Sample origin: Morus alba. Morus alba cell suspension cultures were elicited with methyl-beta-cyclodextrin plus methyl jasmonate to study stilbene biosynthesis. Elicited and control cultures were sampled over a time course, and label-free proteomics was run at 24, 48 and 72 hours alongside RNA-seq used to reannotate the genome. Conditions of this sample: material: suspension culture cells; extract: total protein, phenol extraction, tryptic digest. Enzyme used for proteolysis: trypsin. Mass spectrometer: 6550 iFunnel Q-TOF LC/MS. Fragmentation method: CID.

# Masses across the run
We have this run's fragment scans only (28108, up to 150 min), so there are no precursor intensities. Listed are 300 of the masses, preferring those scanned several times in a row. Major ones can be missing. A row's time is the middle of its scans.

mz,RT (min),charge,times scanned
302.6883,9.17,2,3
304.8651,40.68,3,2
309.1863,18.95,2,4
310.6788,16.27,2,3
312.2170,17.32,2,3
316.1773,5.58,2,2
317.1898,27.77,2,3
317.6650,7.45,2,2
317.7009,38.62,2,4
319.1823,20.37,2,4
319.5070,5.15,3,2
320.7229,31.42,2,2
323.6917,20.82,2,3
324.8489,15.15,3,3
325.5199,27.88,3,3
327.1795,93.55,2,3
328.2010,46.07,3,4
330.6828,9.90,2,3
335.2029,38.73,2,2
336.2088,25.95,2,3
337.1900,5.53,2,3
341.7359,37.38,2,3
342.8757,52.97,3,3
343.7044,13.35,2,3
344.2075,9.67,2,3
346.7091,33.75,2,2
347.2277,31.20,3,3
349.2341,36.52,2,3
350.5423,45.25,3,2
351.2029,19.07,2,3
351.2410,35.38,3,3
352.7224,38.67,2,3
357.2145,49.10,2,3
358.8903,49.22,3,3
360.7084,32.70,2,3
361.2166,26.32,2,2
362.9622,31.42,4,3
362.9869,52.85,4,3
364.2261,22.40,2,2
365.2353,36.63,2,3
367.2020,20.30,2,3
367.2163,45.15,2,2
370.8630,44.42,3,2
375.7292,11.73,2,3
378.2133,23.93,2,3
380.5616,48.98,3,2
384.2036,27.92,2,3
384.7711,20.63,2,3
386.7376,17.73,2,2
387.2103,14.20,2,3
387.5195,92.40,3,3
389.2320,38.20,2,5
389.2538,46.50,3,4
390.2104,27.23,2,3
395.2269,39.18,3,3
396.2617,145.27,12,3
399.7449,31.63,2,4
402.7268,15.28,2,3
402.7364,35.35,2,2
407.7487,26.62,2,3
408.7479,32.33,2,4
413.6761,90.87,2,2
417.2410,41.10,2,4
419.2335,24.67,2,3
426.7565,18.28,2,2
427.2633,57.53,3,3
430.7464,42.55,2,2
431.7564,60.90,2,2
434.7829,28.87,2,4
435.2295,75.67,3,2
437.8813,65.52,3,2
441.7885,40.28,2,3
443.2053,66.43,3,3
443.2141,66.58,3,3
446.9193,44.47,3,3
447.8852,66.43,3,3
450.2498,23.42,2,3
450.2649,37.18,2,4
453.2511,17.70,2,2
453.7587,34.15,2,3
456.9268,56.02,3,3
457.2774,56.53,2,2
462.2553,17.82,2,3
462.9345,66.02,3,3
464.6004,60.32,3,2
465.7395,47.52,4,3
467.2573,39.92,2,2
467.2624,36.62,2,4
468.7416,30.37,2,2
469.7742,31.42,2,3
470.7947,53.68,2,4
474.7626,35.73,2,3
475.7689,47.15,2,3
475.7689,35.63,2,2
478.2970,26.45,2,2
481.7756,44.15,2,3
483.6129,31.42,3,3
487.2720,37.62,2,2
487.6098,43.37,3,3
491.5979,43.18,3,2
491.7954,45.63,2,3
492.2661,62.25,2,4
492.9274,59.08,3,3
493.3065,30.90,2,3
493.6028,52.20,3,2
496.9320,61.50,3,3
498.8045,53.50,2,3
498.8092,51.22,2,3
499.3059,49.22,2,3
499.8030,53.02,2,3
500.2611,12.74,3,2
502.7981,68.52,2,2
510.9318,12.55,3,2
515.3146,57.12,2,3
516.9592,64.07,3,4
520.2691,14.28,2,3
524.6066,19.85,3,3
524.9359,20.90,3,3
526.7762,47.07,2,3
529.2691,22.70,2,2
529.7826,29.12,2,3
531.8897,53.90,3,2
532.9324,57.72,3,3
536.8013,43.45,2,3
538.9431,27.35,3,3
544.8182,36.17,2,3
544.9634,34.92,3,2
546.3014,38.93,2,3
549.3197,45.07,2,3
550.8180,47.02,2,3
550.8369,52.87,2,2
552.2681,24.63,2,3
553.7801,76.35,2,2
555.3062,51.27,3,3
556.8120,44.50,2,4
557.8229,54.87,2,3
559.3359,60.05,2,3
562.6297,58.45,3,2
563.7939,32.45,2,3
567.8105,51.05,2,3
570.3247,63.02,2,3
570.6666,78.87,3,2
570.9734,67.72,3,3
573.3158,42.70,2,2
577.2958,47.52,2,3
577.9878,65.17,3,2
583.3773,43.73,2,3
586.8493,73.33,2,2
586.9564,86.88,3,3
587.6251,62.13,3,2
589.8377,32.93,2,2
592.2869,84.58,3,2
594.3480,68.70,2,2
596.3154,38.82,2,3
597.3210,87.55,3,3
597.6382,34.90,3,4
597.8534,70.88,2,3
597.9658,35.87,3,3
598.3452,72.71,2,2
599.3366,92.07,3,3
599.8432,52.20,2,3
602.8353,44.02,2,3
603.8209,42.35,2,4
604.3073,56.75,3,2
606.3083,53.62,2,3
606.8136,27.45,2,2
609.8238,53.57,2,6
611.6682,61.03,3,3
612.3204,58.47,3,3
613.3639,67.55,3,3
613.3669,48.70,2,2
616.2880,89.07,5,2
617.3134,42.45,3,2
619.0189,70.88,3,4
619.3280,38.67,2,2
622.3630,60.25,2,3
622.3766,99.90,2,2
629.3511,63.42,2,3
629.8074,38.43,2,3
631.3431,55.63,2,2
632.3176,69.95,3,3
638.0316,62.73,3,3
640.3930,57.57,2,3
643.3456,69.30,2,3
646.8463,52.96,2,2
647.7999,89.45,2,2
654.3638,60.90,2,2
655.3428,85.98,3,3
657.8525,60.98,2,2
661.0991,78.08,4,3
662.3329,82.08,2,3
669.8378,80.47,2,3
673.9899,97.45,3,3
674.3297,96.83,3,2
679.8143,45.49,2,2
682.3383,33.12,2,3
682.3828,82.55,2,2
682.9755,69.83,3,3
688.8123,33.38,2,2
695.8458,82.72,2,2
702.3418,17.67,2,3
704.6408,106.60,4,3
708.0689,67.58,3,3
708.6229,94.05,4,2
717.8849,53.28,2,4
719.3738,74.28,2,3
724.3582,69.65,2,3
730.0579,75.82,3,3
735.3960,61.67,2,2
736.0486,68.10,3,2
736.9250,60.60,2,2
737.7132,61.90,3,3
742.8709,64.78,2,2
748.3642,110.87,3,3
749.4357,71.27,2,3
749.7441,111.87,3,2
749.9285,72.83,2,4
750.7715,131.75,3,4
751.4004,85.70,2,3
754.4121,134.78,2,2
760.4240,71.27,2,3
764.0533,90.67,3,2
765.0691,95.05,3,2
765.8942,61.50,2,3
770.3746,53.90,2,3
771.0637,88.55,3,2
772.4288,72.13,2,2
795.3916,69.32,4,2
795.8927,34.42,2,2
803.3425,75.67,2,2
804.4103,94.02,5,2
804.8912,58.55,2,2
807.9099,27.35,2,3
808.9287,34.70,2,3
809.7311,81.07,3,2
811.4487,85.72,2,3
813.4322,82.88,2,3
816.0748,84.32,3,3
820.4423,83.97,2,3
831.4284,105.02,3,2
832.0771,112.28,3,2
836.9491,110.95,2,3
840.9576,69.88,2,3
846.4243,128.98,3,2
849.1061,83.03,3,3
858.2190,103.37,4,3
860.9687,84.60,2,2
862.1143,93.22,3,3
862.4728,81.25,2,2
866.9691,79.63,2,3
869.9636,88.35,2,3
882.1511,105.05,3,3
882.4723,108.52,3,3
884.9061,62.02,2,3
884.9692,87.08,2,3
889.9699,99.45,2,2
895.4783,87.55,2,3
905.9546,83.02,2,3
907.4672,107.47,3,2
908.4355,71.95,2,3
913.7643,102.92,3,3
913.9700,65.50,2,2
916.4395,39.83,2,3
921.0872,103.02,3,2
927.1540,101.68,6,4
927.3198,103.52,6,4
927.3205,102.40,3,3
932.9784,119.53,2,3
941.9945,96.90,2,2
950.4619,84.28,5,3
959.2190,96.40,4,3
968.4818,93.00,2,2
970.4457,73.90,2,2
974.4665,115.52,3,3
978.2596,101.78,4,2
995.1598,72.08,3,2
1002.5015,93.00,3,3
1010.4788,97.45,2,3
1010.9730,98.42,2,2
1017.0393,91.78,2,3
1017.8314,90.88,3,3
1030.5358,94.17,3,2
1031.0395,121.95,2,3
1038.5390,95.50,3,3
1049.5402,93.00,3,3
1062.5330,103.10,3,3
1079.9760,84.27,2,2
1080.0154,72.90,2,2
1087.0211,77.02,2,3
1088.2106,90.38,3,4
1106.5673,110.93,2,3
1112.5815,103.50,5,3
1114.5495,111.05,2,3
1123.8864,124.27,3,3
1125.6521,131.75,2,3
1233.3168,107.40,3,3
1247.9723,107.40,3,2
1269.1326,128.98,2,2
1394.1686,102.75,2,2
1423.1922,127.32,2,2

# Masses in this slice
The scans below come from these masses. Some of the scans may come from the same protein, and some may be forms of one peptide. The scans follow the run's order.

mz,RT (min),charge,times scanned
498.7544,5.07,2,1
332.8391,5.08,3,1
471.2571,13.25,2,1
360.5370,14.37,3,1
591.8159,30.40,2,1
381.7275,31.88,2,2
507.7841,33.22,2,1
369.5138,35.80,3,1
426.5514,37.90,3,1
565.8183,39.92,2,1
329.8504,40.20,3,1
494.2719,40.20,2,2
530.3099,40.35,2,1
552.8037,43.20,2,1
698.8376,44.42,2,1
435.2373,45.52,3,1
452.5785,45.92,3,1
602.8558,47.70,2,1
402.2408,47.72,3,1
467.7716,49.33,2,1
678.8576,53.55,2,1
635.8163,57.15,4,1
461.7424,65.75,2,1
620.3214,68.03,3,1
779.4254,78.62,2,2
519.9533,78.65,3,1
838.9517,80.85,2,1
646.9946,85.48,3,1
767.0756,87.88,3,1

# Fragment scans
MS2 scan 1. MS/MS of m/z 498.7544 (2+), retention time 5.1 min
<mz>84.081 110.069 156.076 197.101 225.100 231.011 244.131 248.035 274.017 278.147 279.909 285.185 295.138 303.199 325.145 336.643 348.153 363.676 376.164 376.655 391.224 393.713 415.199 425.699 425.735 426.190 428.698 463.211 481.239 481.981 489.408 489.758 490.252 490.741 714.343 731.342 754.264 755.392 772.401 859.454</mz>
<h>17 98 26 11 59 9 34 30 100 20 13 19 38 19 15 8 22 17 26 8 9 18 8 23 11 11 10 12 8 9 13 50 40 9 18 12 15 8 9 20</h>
Peak labels: imm K-NH3 = 84.081 | imm H = 110.069 | a2 = 197.101 | b2 = 225.100 | y3 = 303.199 | b7^2 = 376.164 | b8^2 = 425.699 | prec-H2O^2 = 489.758 | y7-NH3 = 755.392 | y7 = 772.401 | y8 = 859.454
Proposed peptides:
- HSFANHGVK (prob. 0.90)

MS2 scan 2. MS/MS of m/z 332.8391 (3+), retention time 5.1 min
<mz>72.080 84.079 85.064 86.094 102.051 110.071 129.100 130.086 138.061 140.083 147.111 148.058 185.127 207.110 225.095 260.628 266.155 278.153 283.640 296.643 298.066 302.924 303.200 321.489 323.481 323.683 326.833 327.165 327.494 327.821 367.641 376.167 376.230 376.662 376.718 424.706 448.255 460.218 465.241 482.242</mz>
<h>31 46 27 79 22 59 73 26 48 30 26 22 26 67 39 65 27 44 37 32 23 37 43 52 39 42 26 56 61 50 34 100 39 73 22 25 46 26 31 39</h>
Same neutral mass as scan 1, at another charge and at about the same time. Recurring here: that scan's b2, b7^2 and y3.
Peak labels: imm V = 72.080 | imm H = 110.071 | y1-NH3 = 130.086 | y1 = 147.111 | b2 = 225.095 | y3 = 303.200 | prec-H2O^3 = 326.833 | prec-NH3^3 = 327.165 | b7^2 = 376.167
Proposed peptides:
- HSFANHGVK (prob. 0.98)

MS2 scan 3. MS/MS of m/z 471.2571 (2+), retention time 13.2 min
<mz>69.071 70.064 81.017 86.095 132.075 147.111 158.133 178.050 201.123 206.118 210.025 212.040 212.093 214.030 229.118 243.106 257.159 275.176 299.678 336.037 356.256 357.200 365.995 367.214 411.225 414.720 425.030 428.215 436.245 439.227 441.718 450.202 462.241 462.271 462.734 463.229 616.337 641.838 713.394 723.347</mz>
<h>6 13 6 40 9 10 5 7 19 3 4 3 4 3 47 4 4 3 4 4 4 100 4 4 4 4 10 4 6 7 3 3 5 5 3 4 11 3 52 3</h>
Peak labels: imm P = 70.064 | imm L/I = 86.095 | y1 = 147.111 | a2 = 201.123 | b2 = 229.118 | y2-H2O = 257.159 | y2 = 275.176 | y6^2 = 357.200 | y7^2 = 414.720 | internal PNQV = 439.227 | prec-NH3^2 = 462.734 | y5 = 616.337 | y6 = 713.394
Proposed peptides:
- IDPNQVQK (prob. 0.95)

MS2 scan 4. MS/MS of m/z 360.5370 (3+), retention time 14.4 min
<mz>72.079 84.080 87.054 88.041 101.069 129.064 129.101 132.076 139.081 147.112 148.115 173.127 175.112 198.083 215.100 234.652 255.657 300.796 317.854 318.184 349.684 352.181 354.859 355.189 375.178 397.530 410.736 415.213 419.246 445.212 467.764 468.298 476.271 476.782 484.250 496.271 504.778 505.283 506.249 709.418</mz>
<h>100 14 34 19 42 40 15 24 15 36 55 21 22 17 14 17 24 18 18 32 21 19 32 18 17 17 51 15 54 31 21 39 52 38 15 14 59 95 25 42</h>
Peak labels: imm K-NH3 = 84.080 | imm N = 87.054 | a2 = 101.069 | b2 = 129.064 | y1-H2O = 129.101 | y1 = 147.112 | y4^2 = 234.652 | prec-NH3^3 = 354.859 | y7-NH3^2 = 410.736 | y7^2 = 419.246 | y8-NH3^2 = 467.764 | y4 = 468.298 | y8^2 = 476.271 | b5 = 484.250 | y9-NH3^2 = 496.271 | y9^2 = 504.778 | y6 = 709.418
Proposed peptides:
- AGNQIQHLAK (prob. 0.99)

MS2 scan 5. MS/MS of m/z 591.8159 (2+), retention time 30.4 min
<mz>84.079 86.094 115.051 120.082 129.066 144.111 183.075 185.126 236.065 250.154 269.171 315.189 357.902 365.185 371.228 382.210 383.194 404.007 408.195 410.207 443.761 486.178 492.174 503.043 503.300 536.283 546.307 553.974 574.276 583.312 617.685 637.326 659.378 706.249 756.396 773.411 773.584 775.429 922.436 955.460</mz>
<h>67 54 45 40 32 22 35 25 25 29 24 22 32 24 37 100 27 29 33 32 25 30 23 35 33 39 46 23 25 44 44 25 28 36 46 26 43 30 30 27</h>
Peak labels: imm L/I = 86.094 | b2 = 183.075 | b4 = 410.207 | y8^2 = 443.761 | y5 = 546.307 | prec-NH3^2 = 583.312 | b6 = 637.326 | y6 = 659.378 | y7-NH3 = 756.396 | y7 = 773.411
Proposed peptides:
- [Gln->pyro-Glu]-QANINIADGRK (prob. 0.98)

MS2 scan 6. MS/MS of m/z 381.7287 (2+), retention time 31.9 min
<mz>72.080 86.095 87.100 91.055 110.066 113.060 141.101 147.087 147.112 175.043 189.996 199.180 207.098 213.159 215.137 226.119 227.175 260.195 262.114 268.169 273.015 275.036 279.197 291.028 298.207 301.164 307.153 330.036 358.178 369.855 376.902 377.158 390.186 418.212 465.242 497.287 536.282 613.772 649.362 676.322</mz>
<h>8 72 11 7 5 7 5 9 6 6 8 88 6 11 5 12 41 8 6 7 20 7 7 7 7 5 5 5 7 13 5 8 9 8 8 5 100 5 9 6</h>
Peak labels: imm L/I = 86.095 | imm L/I 13C = 87.100 | y1 = 147.112 | a2 = 199.180 | b2 = 227.175 | b3 = 298.207 | y4 = 465.242 | y5 = 536.282 | y6 = 649.362
Proposed peptides:
- LIAGFNK (prob. 0.85)

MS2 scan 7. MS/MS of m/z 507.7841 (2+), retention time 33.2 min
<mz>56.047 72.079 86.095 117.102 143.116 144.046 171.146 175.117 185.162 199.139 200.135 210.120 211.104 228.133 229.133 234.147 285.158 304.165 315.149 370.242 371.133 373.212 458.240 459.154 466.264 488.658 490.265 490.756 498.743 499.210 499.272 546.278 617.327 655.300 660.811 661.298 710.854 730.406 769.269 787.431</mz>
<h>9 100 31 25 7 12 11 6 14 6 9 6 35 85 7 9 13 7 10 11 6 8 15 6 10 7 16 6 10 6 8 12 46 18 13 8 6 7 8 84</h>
Peak labels: imm V = 72.079 | imm L/I = 86.095 | y1 = 175.117 | a2 = 200.135 | b2-H2O = 210.120 | b2-NH3 = 211.104 | b2 = 228.133 | b3 = 285.158 | y2 = 304.165 | y8^2 = 458.240 | prec-NH3^2 = 499.272 | y4 = 546.278 | y5 = 617.327 | y6 = 730.406 | y7 = 787.431
Proposed peptides:
- VQGIALEER (prob. 0.99)

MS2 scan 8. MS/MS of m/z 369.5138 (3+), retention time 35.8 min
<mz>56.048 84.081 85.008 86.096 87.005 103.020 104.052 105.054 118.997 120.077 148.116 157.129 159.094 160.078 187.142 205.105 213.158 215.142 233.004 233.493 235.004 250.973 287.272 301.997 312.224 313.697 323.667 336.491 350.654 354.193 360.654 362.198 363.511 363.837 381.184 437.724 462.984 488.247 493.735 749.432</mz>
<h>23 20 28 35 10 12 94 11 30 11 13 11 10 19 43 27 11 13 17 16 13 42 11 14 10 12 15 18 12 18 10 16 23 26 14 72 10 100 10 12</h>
Peak labels: imm K-NH3 = 84.081 | imm L/I = 86.096 | imm M = 104.052 | imm M 13C = 105.054 | y5^2 = 323.667 | y3 = 362.198 | prec-H2O^3 = 363.511 | prec-NH3^3 = 363.837 | y6^2 = 381.184 | y7^2 = 437.724 | y8^2 = 488.247
Proposed peptides:
- MTLDFHTNK (prob. 0.95)

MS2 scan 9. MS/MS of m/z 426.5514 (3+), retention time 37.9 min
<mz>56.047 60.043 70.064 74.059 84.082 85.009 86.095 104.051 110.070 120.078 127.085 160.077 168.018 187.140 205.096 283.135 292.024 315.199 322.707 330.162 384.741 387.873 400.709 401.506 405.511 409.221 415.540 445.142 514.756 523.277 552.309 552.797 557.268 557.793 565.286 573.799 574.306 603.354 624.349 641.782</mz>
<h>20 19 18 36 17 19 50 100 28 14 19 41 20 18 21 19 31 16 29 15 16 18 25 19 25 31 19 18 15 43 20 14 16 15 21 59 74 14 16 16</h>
Peak labels: nothing assigned
Proposed peptides: no peptide assigned

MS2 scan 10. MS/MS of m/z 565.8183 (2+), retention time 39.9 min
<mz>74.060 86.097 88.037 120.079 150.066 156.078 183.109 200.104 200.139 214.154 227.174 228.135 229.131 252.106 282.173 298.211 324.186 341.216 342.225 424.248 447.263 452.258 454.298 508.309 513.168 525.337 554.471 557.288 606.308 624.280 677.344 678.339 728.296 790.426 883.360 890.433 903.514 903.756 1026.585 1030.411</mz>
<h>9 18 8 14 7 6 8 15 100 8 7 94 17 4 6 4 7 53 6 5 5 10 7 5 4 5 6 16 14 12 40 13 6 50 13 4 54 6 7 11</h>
Peak labels: imm T = 74.060 | imm L/I = 86.097 | a2 = 200.139 | internal II = 227.174 | b2 = 228.135 | internal IIA = 298.211 | b3-NH3 = 324.186 | b3 = 341.216 | y9^2 = 452.258 | b4 = 454.298 | b5-NH3 = 508.309 | b5 = 525.337 | y6 = 606.308 | y7 = 677.344 | y8 = 790.426 | y9 = 903.514
Proposed peptides:
- NIIIATGSDVK (prob. 0.90)

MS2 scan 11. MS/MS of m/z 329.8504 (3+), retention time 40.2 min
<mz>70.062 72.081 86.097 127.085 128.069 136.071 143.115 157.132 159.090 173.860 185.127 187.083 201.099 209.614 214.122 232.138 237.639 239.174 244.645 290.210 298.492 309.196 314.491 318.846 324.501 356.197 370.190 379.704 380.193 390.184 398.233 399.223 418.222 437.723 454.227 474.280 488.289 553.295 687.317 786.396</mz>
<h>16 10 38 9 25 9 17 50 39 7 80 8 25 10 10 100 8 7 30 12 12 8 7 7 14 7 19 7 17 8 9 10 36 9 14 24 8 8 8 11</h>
Peak labels: imm V = 72.081 | imm L/I = 86.097 | a2 = 157.132 | imm W = 159.090 | b2 = 185.127 | y3-NH3^2 = 201.099 | y3^2 = 209.614 | y2 = 232.138 | b6-NH3^2 = 370.190 | b4 = 399.223 | y3 = 418.222 | y7^2 = 437.723 | b5-NH3 = 553.295 | y5-NH3 = 687.317 | y6-NH3 = 786.396
Proposed peptides:
- LAVDK[Carbamyl]WGR (prob. 0.90)

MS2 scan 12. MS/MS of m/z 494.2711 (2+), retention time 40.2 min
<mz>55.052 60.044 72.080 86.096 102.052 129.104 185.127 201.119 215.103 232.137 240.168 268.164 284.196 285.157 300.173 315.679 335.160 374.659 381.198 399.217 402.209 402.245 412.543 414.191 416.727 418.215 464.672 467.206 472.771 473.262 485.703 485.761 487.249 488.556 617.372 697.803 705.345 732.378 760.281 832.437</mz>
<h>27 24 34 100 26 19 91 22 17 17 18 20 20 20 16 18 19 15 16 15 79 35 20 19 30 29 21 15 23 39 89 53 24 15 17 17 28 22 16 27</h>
Same neutral mass as scan 11, in a different charge state and at about the same time. Shared peaks include that scan's b2, b4, y2 and y3.
Peak labels: imm V = 72.080 | imm L/I = 86.096 | b2 = 185.127 | y2 = 232.137 | b3 = 284.196 | b4 = 399.217 | y6^2 = 402.209 | y3 = 418.215 | prec-NH3^2 = 485.761
Proposed peptides:
- LAVDK[Carbamyl]WGR (prob. 0.85)

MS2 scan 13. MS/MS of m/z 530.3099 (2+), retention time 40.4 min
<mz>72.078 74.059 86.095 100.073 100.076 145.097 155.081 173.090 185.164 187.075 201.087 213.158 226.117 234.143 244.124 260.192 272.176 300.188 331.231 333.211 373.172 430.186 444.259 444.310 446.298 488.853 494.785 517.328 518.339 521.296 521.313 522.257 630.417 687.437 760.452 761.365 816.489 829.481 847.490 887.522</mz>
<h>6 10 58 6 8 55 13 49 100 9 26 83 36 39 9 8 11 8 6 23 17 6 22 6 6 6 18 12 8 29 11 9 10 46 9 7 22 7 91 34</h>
Peak labels: imm V = 72.078 | imm T = 74.059 | imm L/I = 86.095 | a2 = 145.097 | b2-H2O = 155.081 | b2 = 173.090 | internal LV-CO = 185.164 | internal AE = 201.087 | internal LV = 213.158 | b3-H2O = 226.117 | y2 = 234.143 | b3 = 244.124 | internal LVS = 300.188 | y3 = 333.211 | b4 = 373.172 | b5 = 430.186 | y9^2 = 444.259 | y4 = 446.298 | y10^2 = 494.785 | y5 = 517.328 | prec-H2O^2 = 521.296 | y6 = 630.417 | y7 = 687.437 | y8 = 816.489 | y9 = 887.522
Proposed peptides:
- ATAEGLALVSK (prob. 0.99)

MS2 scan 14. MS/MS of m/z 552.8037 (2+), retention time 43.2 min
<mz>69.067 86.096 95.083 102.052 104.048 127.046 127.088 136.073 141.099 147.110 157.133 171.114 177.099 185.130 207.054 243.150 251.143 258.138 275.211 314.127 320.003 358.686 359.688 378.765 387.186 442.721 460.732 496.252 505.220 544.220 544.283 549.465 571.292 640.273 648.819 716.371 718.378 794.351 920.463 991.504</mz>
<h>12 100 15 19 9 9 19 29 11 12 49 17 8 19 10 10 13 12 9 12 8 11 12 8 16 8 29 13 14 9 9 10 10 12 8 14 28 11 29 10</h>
Peak labels: imm L/I = 86.096 | y1 = 147.110 | a2 = 157.133 | b2 = 185.130 | y6^2 = 358.686 | y8^2 = 460.732 | y9^2 = 496.252 | prec-NH3^2 = 544.283 | y6 = 716.371 | y8 = 920.463 | y9 = 991.504
Proposed peptides:
- IAGFSTHLMK (prob. 0.90)

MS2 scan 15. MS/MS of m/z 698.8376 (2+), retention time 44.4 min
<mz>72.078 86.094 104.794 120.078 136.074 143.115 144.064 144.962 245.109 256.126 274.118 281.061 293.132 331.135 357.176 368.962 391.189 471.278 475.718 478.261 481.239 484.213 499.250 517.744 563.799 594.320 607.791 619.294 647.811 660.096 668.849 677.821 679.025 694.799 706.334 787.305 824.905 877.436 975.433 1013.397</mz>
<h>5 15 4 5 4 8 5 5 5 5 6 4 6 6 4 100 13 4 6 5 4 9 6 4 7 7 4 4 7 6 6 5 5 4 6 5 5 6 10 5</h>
Peak labels: imm L/I = 86.094 | imm F = 120.078 | b3-H2O = 274.118 | y3 = 391.189 | y5 = 619.294 | y6 = 706.334 | y7 = 877.436 | y8-NH3 = 975.433
Proposed peptides:
- GSFLDK[Carbamyl]SEVTDR (prob. 0.40)

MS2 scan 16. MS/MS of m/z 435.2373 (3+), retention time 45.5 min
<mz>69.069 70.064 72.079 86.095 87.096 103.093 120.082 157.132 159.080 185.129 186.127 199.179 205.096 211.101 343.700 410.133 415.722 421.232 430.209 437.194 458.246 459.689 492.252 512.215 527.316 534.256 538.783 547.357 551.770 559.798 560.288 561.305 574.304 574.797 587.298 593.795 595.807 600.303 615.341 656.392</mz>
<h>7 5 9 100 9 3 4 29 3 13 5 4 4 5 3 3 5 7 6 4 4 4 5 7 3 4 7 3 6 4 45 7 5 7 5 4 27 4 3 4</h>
Peak labels: nothing assigned
Proposed peptides: no confident match

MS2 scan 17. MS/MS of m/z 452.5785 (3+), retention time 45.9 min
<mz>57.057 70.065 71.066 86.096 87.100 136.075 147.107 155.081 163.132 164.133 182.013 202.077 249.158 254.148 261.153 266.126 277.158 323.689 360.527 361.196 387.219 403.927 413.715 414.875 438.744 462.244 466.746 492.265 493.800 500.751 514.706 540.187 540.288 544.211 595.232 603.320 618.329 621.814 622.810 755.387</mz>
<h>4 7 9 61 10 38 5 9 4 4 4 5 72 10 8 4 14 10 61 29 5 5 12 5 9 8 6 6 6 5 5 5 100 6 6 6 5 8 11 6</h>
Peak labels: imm P = 70.065 | imm L/I = 86.096 | imm L/I 13C = 87.100 | imm Y = 136.075 | internal PG = 155.081 | a2 = 249.158 | internal PGV = 254.148 | y10^3 = 360.527 | y7^2 = 413.715 | internal PGVAH = 462.244 | y10^2 = 540.288 | y5 = 618.329 | y11^2 = 621.814 | y6 = 755.387
Proposed peptides:
- IYPGVAHGWTVR (prob. 0.90)

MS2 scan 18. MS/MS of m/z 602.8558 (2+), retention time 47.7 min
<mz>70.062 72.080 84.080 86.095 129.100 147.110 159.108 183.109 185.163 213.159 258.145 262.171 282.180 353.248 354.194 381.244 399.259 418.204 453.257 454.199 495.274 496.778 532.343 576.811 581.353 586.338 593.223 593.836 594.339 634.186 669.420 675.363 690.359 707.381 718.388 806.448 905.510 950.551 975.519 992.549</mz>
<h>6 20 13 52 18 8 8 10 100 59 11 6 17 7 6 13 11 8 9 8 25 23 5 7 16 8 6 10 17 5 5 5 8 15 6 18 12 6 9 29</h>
Peak labels: imm V = 72.080 | imm K-NH3 = 84.080 | imm L/I = 86.095 | y1-H2O = 129.100 | a2 = 185.163 | b2 = 213.159 | y2-NH3 = 258.145 | b3-H2O = 282.180 | y5^2 = 354.194 | b4-H2O = 381.244 | b4 = 399.259 | y7^2 = 453.257 | y8^2 = 496.778 | prec-NH3^2 = 594.339 | b6 = 669.420 | y5-NH3 = 690.359 | y5 = 707.381 | y6 = 806.448 | y7 = 905.510 | y8-NH3 = 975.519 | y8 = 992.549
Proposed peptides:
- VISVVK[Carbamyl]NFQK (prob. 0.80)

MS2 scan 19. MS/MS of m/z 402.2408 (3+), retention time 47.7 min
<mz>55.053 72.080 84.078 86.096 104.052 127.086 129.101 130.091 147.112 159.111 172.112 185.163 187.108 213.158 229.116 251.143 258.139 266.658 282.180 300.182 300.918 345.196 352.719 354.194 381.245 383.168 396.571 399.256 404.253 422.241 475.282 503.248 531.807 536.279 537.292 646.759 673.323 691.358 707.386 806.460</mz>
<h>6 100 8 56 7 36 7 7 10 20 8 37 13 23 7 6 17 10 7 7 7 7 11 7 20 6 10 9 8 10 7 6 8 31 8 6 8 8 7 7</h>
Peak labels: imm V = 72.080 | imm L/I = 86.096 | y1-H2O = 129.101 | y1 = 147.112 | internal SV-CO = 159.111 | a2 = 185.163 | internal SV = 187.108 | b2 = 213.158 | y2-NH3 = 258.139 | b3-H2O = 282.180 | y5^2 = 354.194 | b4-H2O = 381.245 | prec-NH3^3 = 396.571 | b4 = 399.256 | y3 = 422.241 | y4 = 536.279 | y5 = 707.386 | y6 = 806.460
Proposed peptides:
- VISVVK[Carbamyl]NFQK (prob. 0.90)

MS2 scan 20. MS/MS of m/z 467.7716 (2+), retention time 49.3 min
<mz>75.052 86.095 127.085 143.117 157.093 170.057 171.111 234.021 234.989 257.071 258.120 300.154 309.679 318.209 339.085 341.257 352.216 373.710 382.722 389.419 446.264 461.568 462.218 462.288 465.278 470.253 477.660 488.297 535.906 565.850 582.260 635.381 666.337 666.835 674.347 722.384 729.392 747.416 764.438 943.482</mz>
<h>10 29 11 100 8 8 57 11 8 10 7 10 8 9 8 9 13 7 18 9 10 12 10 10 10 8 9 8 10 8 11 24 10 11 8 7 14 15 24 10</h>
Peak labels: imm L/I = 86.095 | a2 = 143.117 | b2 = 171.111 | b3 = 300.154 | y5-NH3^2 = 309.679 | y2 = 318.209 | y6-H2O^2 = 373.710 | y6^2 = 382.722 | y3 = 465.278 | b5 = 470.253 | y5 = 635.381 | y6-NH3 = 747.416 | y6 = 764.438
Proposed peptides:
- GIEGLFKK[Carbamyl] (prob. 0.55)
- GIEGLFK[Carbamyl]K (prob. 0.25)
The doubt is over which residue is modified.

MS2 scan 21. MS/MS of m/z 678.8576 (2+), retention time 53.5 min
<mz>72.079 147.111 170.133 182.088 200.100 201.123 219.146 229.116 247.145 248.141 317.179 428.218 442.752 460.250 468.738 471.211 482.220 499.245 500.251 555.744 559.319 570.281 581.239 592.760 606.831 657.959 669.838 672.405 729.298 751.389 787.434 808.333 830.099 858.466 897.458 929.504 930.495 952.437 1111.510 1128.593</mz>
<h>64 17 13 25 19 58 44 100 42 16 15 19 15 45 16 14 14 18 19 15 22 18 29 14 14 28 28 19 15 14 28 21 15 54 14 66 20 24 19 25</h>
Peak labels: imm V = 72.079 | a2 = 201.123 | b2 = 229.116 | b4 = 428.218 | y4 = 460.250 | b5-NH3 = 482.220 | b5 = 499.245 | y5 = 559.319 | b6 = 570.281 | y6 = 672.405 | y7 = 787.434 | y8 = 858.466 | b9 = 897.458 | y9 = 929.504 | y11 = 1128.593
Proposed peptides:
- VEAQAADLVDGLR (prob. 0.99)

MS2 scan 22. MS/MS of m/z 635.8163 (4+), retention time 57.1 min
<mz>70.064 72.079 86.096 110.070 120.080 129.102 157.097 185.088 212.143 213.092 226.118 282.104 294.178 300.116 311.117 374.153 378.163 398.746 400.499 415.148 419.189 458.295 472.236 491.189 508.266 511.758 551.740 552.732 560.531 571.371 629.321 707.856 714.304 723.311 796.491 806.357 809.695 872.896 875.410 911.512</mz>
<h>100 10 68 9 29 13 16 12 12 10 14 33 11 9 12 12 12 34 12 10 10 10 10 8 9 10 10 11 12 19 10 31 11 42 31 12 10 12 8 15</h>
Peak labels: imm P = 70.064 | imm L/I = 86.096 | imm H = 110.070 | y1-H2O = 129.102 | internal PQ = 226.118 | internal DPS-H2O = 282.104 | internal DPS = 300.116 | b2 = 311.117 | b9^3 = 374.153 | y7^2 = 398.746 | y4 = 458.295 | y5 = 571.371 | b12-H2O^2 = 714.304 | b12^2 = 723.311 | y7 = 796.491 | b14-H2O^2 = 806.357 | y8 = 911.512
Proposed peptides:
- [Acetyl]-MHSQNHQQSPLDPSDPQLPTIK (prob. 0.90)

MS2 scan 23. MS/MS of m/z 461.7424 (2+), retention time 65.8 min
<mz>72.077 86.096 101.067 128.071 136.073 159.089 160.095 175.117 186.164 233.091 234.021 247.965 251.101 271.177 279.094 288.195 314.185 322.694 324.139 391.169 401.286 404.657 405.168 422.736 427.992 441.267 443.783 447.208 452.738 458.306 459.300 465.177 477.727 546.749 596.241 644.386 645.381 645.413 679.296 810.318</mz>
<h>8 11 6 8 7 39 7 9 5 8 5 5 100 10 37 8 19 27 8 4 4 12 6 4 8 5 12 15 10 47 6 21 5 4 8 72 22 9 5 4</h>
Peak labels: imm L/I = 86.096 | imm Y = 136.073 | imm W = 159.089 | y1 = 175.117 | a2 = 251.101 | y2-NH3 = 271.177 | b2 = 279.094 | y5-NH3^2 = 314.185 | y5^2 = 322.694 | y3 = 401.286 | prec-H2O^2 = 452.738 | y4 = 458.306 | b3 = 465.177 | y5 = 644.386
Proposed peptides:
- DYWGLLR (prob. 0.90)

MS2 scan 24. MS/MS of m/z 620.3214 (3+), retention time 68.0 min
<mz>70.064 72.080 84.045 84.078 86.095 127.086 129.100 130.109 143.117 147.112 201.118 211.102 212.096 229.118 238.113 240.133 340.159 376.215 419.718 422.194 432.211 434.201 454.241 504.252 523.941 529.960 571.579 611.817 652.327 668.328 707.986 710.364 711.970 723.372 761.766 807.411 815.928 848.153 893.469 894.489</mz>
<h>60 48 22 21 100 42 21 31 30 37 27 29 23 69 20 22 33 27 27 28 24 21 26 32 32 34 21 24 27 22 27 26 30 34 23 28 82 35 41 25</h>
Peak labels: imm P = 70.064 | imm V = 72.080 | imm E-H2O = 84.045 | imm L/I = 86.095 | y1-H2O = 129.100 | y1 = 147.112 | b2 = 229.118 | internal PNQ = 340.159 | y3 = 376.215 | y5 = 652.327 | y6 = 723.372 | y14-NH3^2 = 807.411 | y14^2 = 815.928 | y8 = 893.469
Proposed peptides:
- IDPNQVQK[Carbamyl]GLAEFTQK (prob. 0.30)

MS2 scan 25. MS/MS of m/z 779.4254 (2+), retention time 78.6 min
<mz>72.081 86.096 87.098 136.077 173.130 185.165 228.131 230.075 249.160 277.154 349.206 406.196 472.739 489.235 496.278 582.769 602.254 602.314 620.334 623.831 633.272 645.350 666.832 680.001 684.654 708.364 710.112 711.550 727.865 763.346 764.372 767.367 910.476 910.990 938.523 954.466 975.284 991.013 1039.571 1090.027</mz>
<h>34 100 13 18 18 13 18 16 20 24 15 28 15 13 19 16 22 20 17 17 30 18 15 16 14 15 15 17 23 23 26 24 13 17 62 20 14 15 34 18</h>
Peak labels: imm V = 72.081 | imm L/I = 86.096 | imm L/I 13C = 87.098 | imm Y = 136.077 | a2 = 249.160 | b2 = 277.154 | b3 = 406.196 | b5-H2O = 602.314 | b5 = 620.334 | y5 = 645.350 | y8 = 938.523 | y9 = 1039.571
Proposed peptides:
- LYEITPPVNWGIR (prob. 0.90)

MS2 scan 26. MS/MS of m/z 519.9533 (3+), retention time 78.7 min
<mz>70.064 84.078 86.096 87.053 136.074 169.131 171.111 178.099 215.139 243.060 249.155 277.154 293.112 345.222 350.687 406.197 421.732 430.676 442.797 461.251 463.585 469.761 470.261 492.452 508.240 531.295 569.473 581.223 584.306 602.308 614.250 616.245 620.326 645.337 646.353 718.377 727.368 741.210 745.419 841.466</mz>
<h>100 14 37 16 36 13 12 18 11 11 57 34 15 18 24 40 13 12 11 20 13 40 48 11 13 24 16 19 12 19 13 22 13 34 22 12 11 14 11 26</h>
Same neutral mass as scan 25, at another charge and at about the same time. Recurring here: scan 25's b2, b3, b5 and y5.
Peak labels: imm P = 70.064 | imm L/I = 86.096 | imm N = 87.053 | imm Y = 136.074 | internal GI = 171.111 | internal IT = 215.139 | a2 = 249.155 | b2 = 277.154 | internal YE = 293.112 | y3 = 345.222 | b3 = 406.197 | y8-NH3^2 = 461.251 | y8^2 = 469.761 | y4 = 531.295 | b5-H2O = 602.308 | b5 = 620.326 | y5 = 645.337 | y7 = 841.466
Proposed peptides:
- LYEITPPVNWGIR (prob. 0.99)

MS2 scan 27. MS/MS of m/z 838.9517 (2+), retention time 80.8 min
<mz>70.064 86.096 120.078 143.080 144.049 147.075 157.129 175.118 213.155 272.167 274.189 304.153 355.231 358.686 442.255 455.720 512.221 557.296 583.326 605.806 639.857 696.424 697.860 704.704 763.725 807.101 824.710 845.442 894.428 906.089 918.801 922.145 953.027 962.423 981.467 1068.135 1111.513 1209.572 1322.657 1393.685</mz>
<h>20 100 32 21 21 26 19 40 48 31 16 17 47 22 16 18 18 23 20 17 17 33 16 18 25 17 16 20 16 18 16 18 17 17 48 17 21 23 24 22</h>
Peak labels: nothing assigned
Proposed peptides: not identified

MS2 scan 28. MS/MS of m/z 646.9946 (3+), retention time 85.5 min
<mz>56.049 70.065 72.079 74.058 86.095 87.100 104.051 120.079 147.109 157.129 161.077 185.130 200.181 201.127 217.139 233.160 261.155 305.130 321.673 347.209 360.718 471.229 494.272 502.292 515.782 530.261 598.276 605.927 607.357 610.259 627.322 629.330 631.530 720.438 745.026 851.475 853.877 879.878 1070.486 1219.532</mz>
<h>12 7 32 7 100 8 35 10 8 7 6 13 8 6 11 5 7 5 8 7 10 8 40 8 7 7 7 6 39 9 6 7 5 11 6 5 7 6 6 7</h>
Peak labels: imm V = 72.079 | imm L/I = 86.095 | imm L/I 13C = 87.100 | imm M = 104.051 | imm F = 120.079 | b2 = 185.130 | y3 = 347.209 | y6^2 = 360.718 | y4 = 494.272 | b5 = 530.261 | y5 = 607.357 | y11^2 = 627.322 | b6 = 629.330 | y6 = 720.438 | y7 = 851.475 | b11-H2O = 1070.486 | b12 = 1219.532
Proposed peptides:
- IAECLVGDETGMIIFTAR (prob. 0.99)

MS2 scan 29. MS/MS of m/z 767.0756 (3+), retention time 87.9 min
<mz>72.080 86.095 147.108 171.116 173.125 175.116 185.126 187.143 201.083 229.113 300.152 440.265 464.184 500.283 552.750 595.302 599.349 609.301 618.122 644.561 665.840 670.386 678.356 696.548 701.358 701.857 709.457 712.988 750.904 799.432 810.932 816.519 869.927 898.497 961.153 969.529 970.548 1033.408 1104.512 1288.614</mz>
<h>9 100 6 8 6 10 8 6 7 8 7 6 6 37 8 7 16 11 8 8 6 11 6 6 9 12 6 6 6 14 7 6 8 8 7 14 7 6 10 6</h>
Peak labels: imm V = 72.080 | imm L/I = 86.095 | y1 = 175.116 | internal IA = 185.126 | internal AVE = 300.152 | y4 = 500.283 | b10^2 = 552.750 | y5 = 599.349 | b11^2 = 609.301 | b12^2 = 665.840 | y6 = 670.386 | b13^2 = 701.358 | b13^2 13C = 701.857 | b14^2 = 750.904 | y7 = 799.432 | y8 = 898.497 | y9 = 969.529 | b10 = 1104.512
Proposed peptides:
- AFIHANSFTDIIAVEAVPLDR (prob. 0.90)

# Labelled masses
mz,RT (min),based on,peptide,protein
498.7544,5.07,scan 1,HSFANHGVK,Dihydrolipoyl dehydrogenase (W9R882)
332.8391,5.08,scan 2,HSFANHGVK,Dihydrolipoyl dehydrogenase (W9R882)
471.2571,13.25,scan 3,IDPNQVQK,"ATP synthase subunit delta', mitochondrial (W9QU14)"
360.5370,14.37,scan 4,AGNQIQHLAK,Uncharacterized protein (W9RR71)
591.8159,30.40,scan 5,[Gln->pyro-Glu]-QANINIADGRK,Band 7 domain-containing protein (W9QC73)
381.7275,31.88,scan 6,LIAGFNK,HTH La-type RNA-binding domain-containing protein (W9SCU2)
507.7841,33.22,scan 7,VQGIALEER,HTH La-type RNA-binding domain-containing protein (W9SCU2)
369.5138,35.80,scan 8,MTLDFHTNK,40S ribosomal protein S17-4 (W9S189)
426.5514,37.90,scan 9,unknown,-
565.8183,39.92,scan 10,NIIIATGSDVK,Dihydrolipoyl dehydrogenase (W9R882)
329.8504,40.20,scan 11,LAVDK[Carbamyl]WGR,Single-stranded DNA binding protein Ssb-like OB fold domain-containing protein (W9RCR1)
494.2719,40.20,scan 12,LAVDK[Carbamyl]WGR,Single-stranded DNA binding protein Ssb-like OB fold domain-containing protein (W9RCR1)
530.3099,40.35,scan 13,ATAEGLALVSK,Band 7 domain-containing protein (W9QC73)
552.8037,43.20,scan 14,IAGFSTHLMK,40S ribosomal protein S17-4 (W9S189)
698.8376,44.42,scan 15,GSFLDK[Carbamyl]SEVTDR (only a guess),"Acyl carrier protein (W9RQC9), if the peptide is right"
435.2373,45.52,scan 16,unknown,-
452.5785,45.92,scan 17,IYPGVAHGWTVR,Dienelactone hydrolase domain-containing protein (W9RU12)
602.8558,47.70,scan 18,VISVVK[Carbamyl]NFQK (uncertain),"Acyl carrier protein (W9RQC9), if the peptide is right"
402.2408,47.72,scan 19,VISVVK[Carbamyl]NFQK,Acyl carrier protein (W9RQC9)
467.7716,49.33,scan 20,GIEGLFKK[Carbamyl] (site uncertain),Dihydrolipoyl dehydrogenase (W9R882)
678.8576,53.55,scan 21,VEAQAADLVDGLR,Uncharacterized protein (W9RR71)
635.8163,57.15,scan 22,[Acetyl]-MHSQNHQQSPLDPSDPQLPTIK,UspA domain-containing protein (W9SF43)
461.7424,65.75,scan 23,DYWGLLR,La-like protein (W9RMR2)
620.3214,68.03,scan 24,IDPNQVQK[Carbamyl]GLAEFTQK (only a guess),"ATP synthase subunit delta', mitochondrial (W9QU14), if the peptide is right"
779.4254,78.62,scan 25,LYEITPPVNWGIR,Band 7 domain-containing protein (W9QC73)
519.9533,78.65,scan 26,LYEITPPVNWGIR,Band 7 domain-containing protein (W9QC73)
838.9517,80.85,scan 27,unknown,-
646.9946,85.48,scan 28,IAECLVGDETGMIIFTAR,Single-stranded DNA binding protein Ssb-like OB fold domain-containing protein (W9RCR1)
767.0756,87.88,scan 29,AFIHANSFTDIIAVEAVPLDR,"ATP synthase subunit delta', mitochondrial (W9QU14)"

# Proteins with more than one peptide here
- Scans 1, 2, 10 and 20: 3 peptides of Dihydrolipoyl dehydrogenase (L484_026150, W9R882, Morus notabilis). These scans cover residues 99-107, 132-139 and 173-183 of its 501 residues.
- Scans 3 and 29: 2 peptides of ATP synthase subunit delta', mitochondrial (L484_008025, W9QU14, Morus notabilis). These scans cover residues 137-165 of its 202 residues. Scan 24 may belong here too.
- Scans 4 and 21: 2 peptides of Uncharacterized protein (L484_002346, W9RR71, Morus notabilis). These scans cover residues 158-167 and 172-184 of its 226 residues.
- Scans 5, 13, 25 and 26: 3 peptides of Band 7 domain-containing protein (L484_001583, W9QC73, Morus notabilis). These scans cover residues 92-104, 277-287 and 332-342 of its 459 residues.
- Scans 6 and 7: 2 peptides of HTH La-type RNA-binding domain-containing protein (L484_026632, W9SCU2, Morus notabilis). These scans cover residues 269-275 and 340-348 of its 374 residues.
- Scans 8 and 14: 2 peptides of 40S ribosomal protein S17-4 (L484_027227, W9S189, Morus notabilis). These scans cover residues 24-32 and 50-59 of its 174 residues.
- Scans 11, 12 and 28: 2 peptides of Single-stranded DNA binding protein Ssb-like OB fold domain-containing protein (L484_027775, W9RCR1, Morus notabilis). These scans cover residues 54-71 and 121-128 of its 158 residues.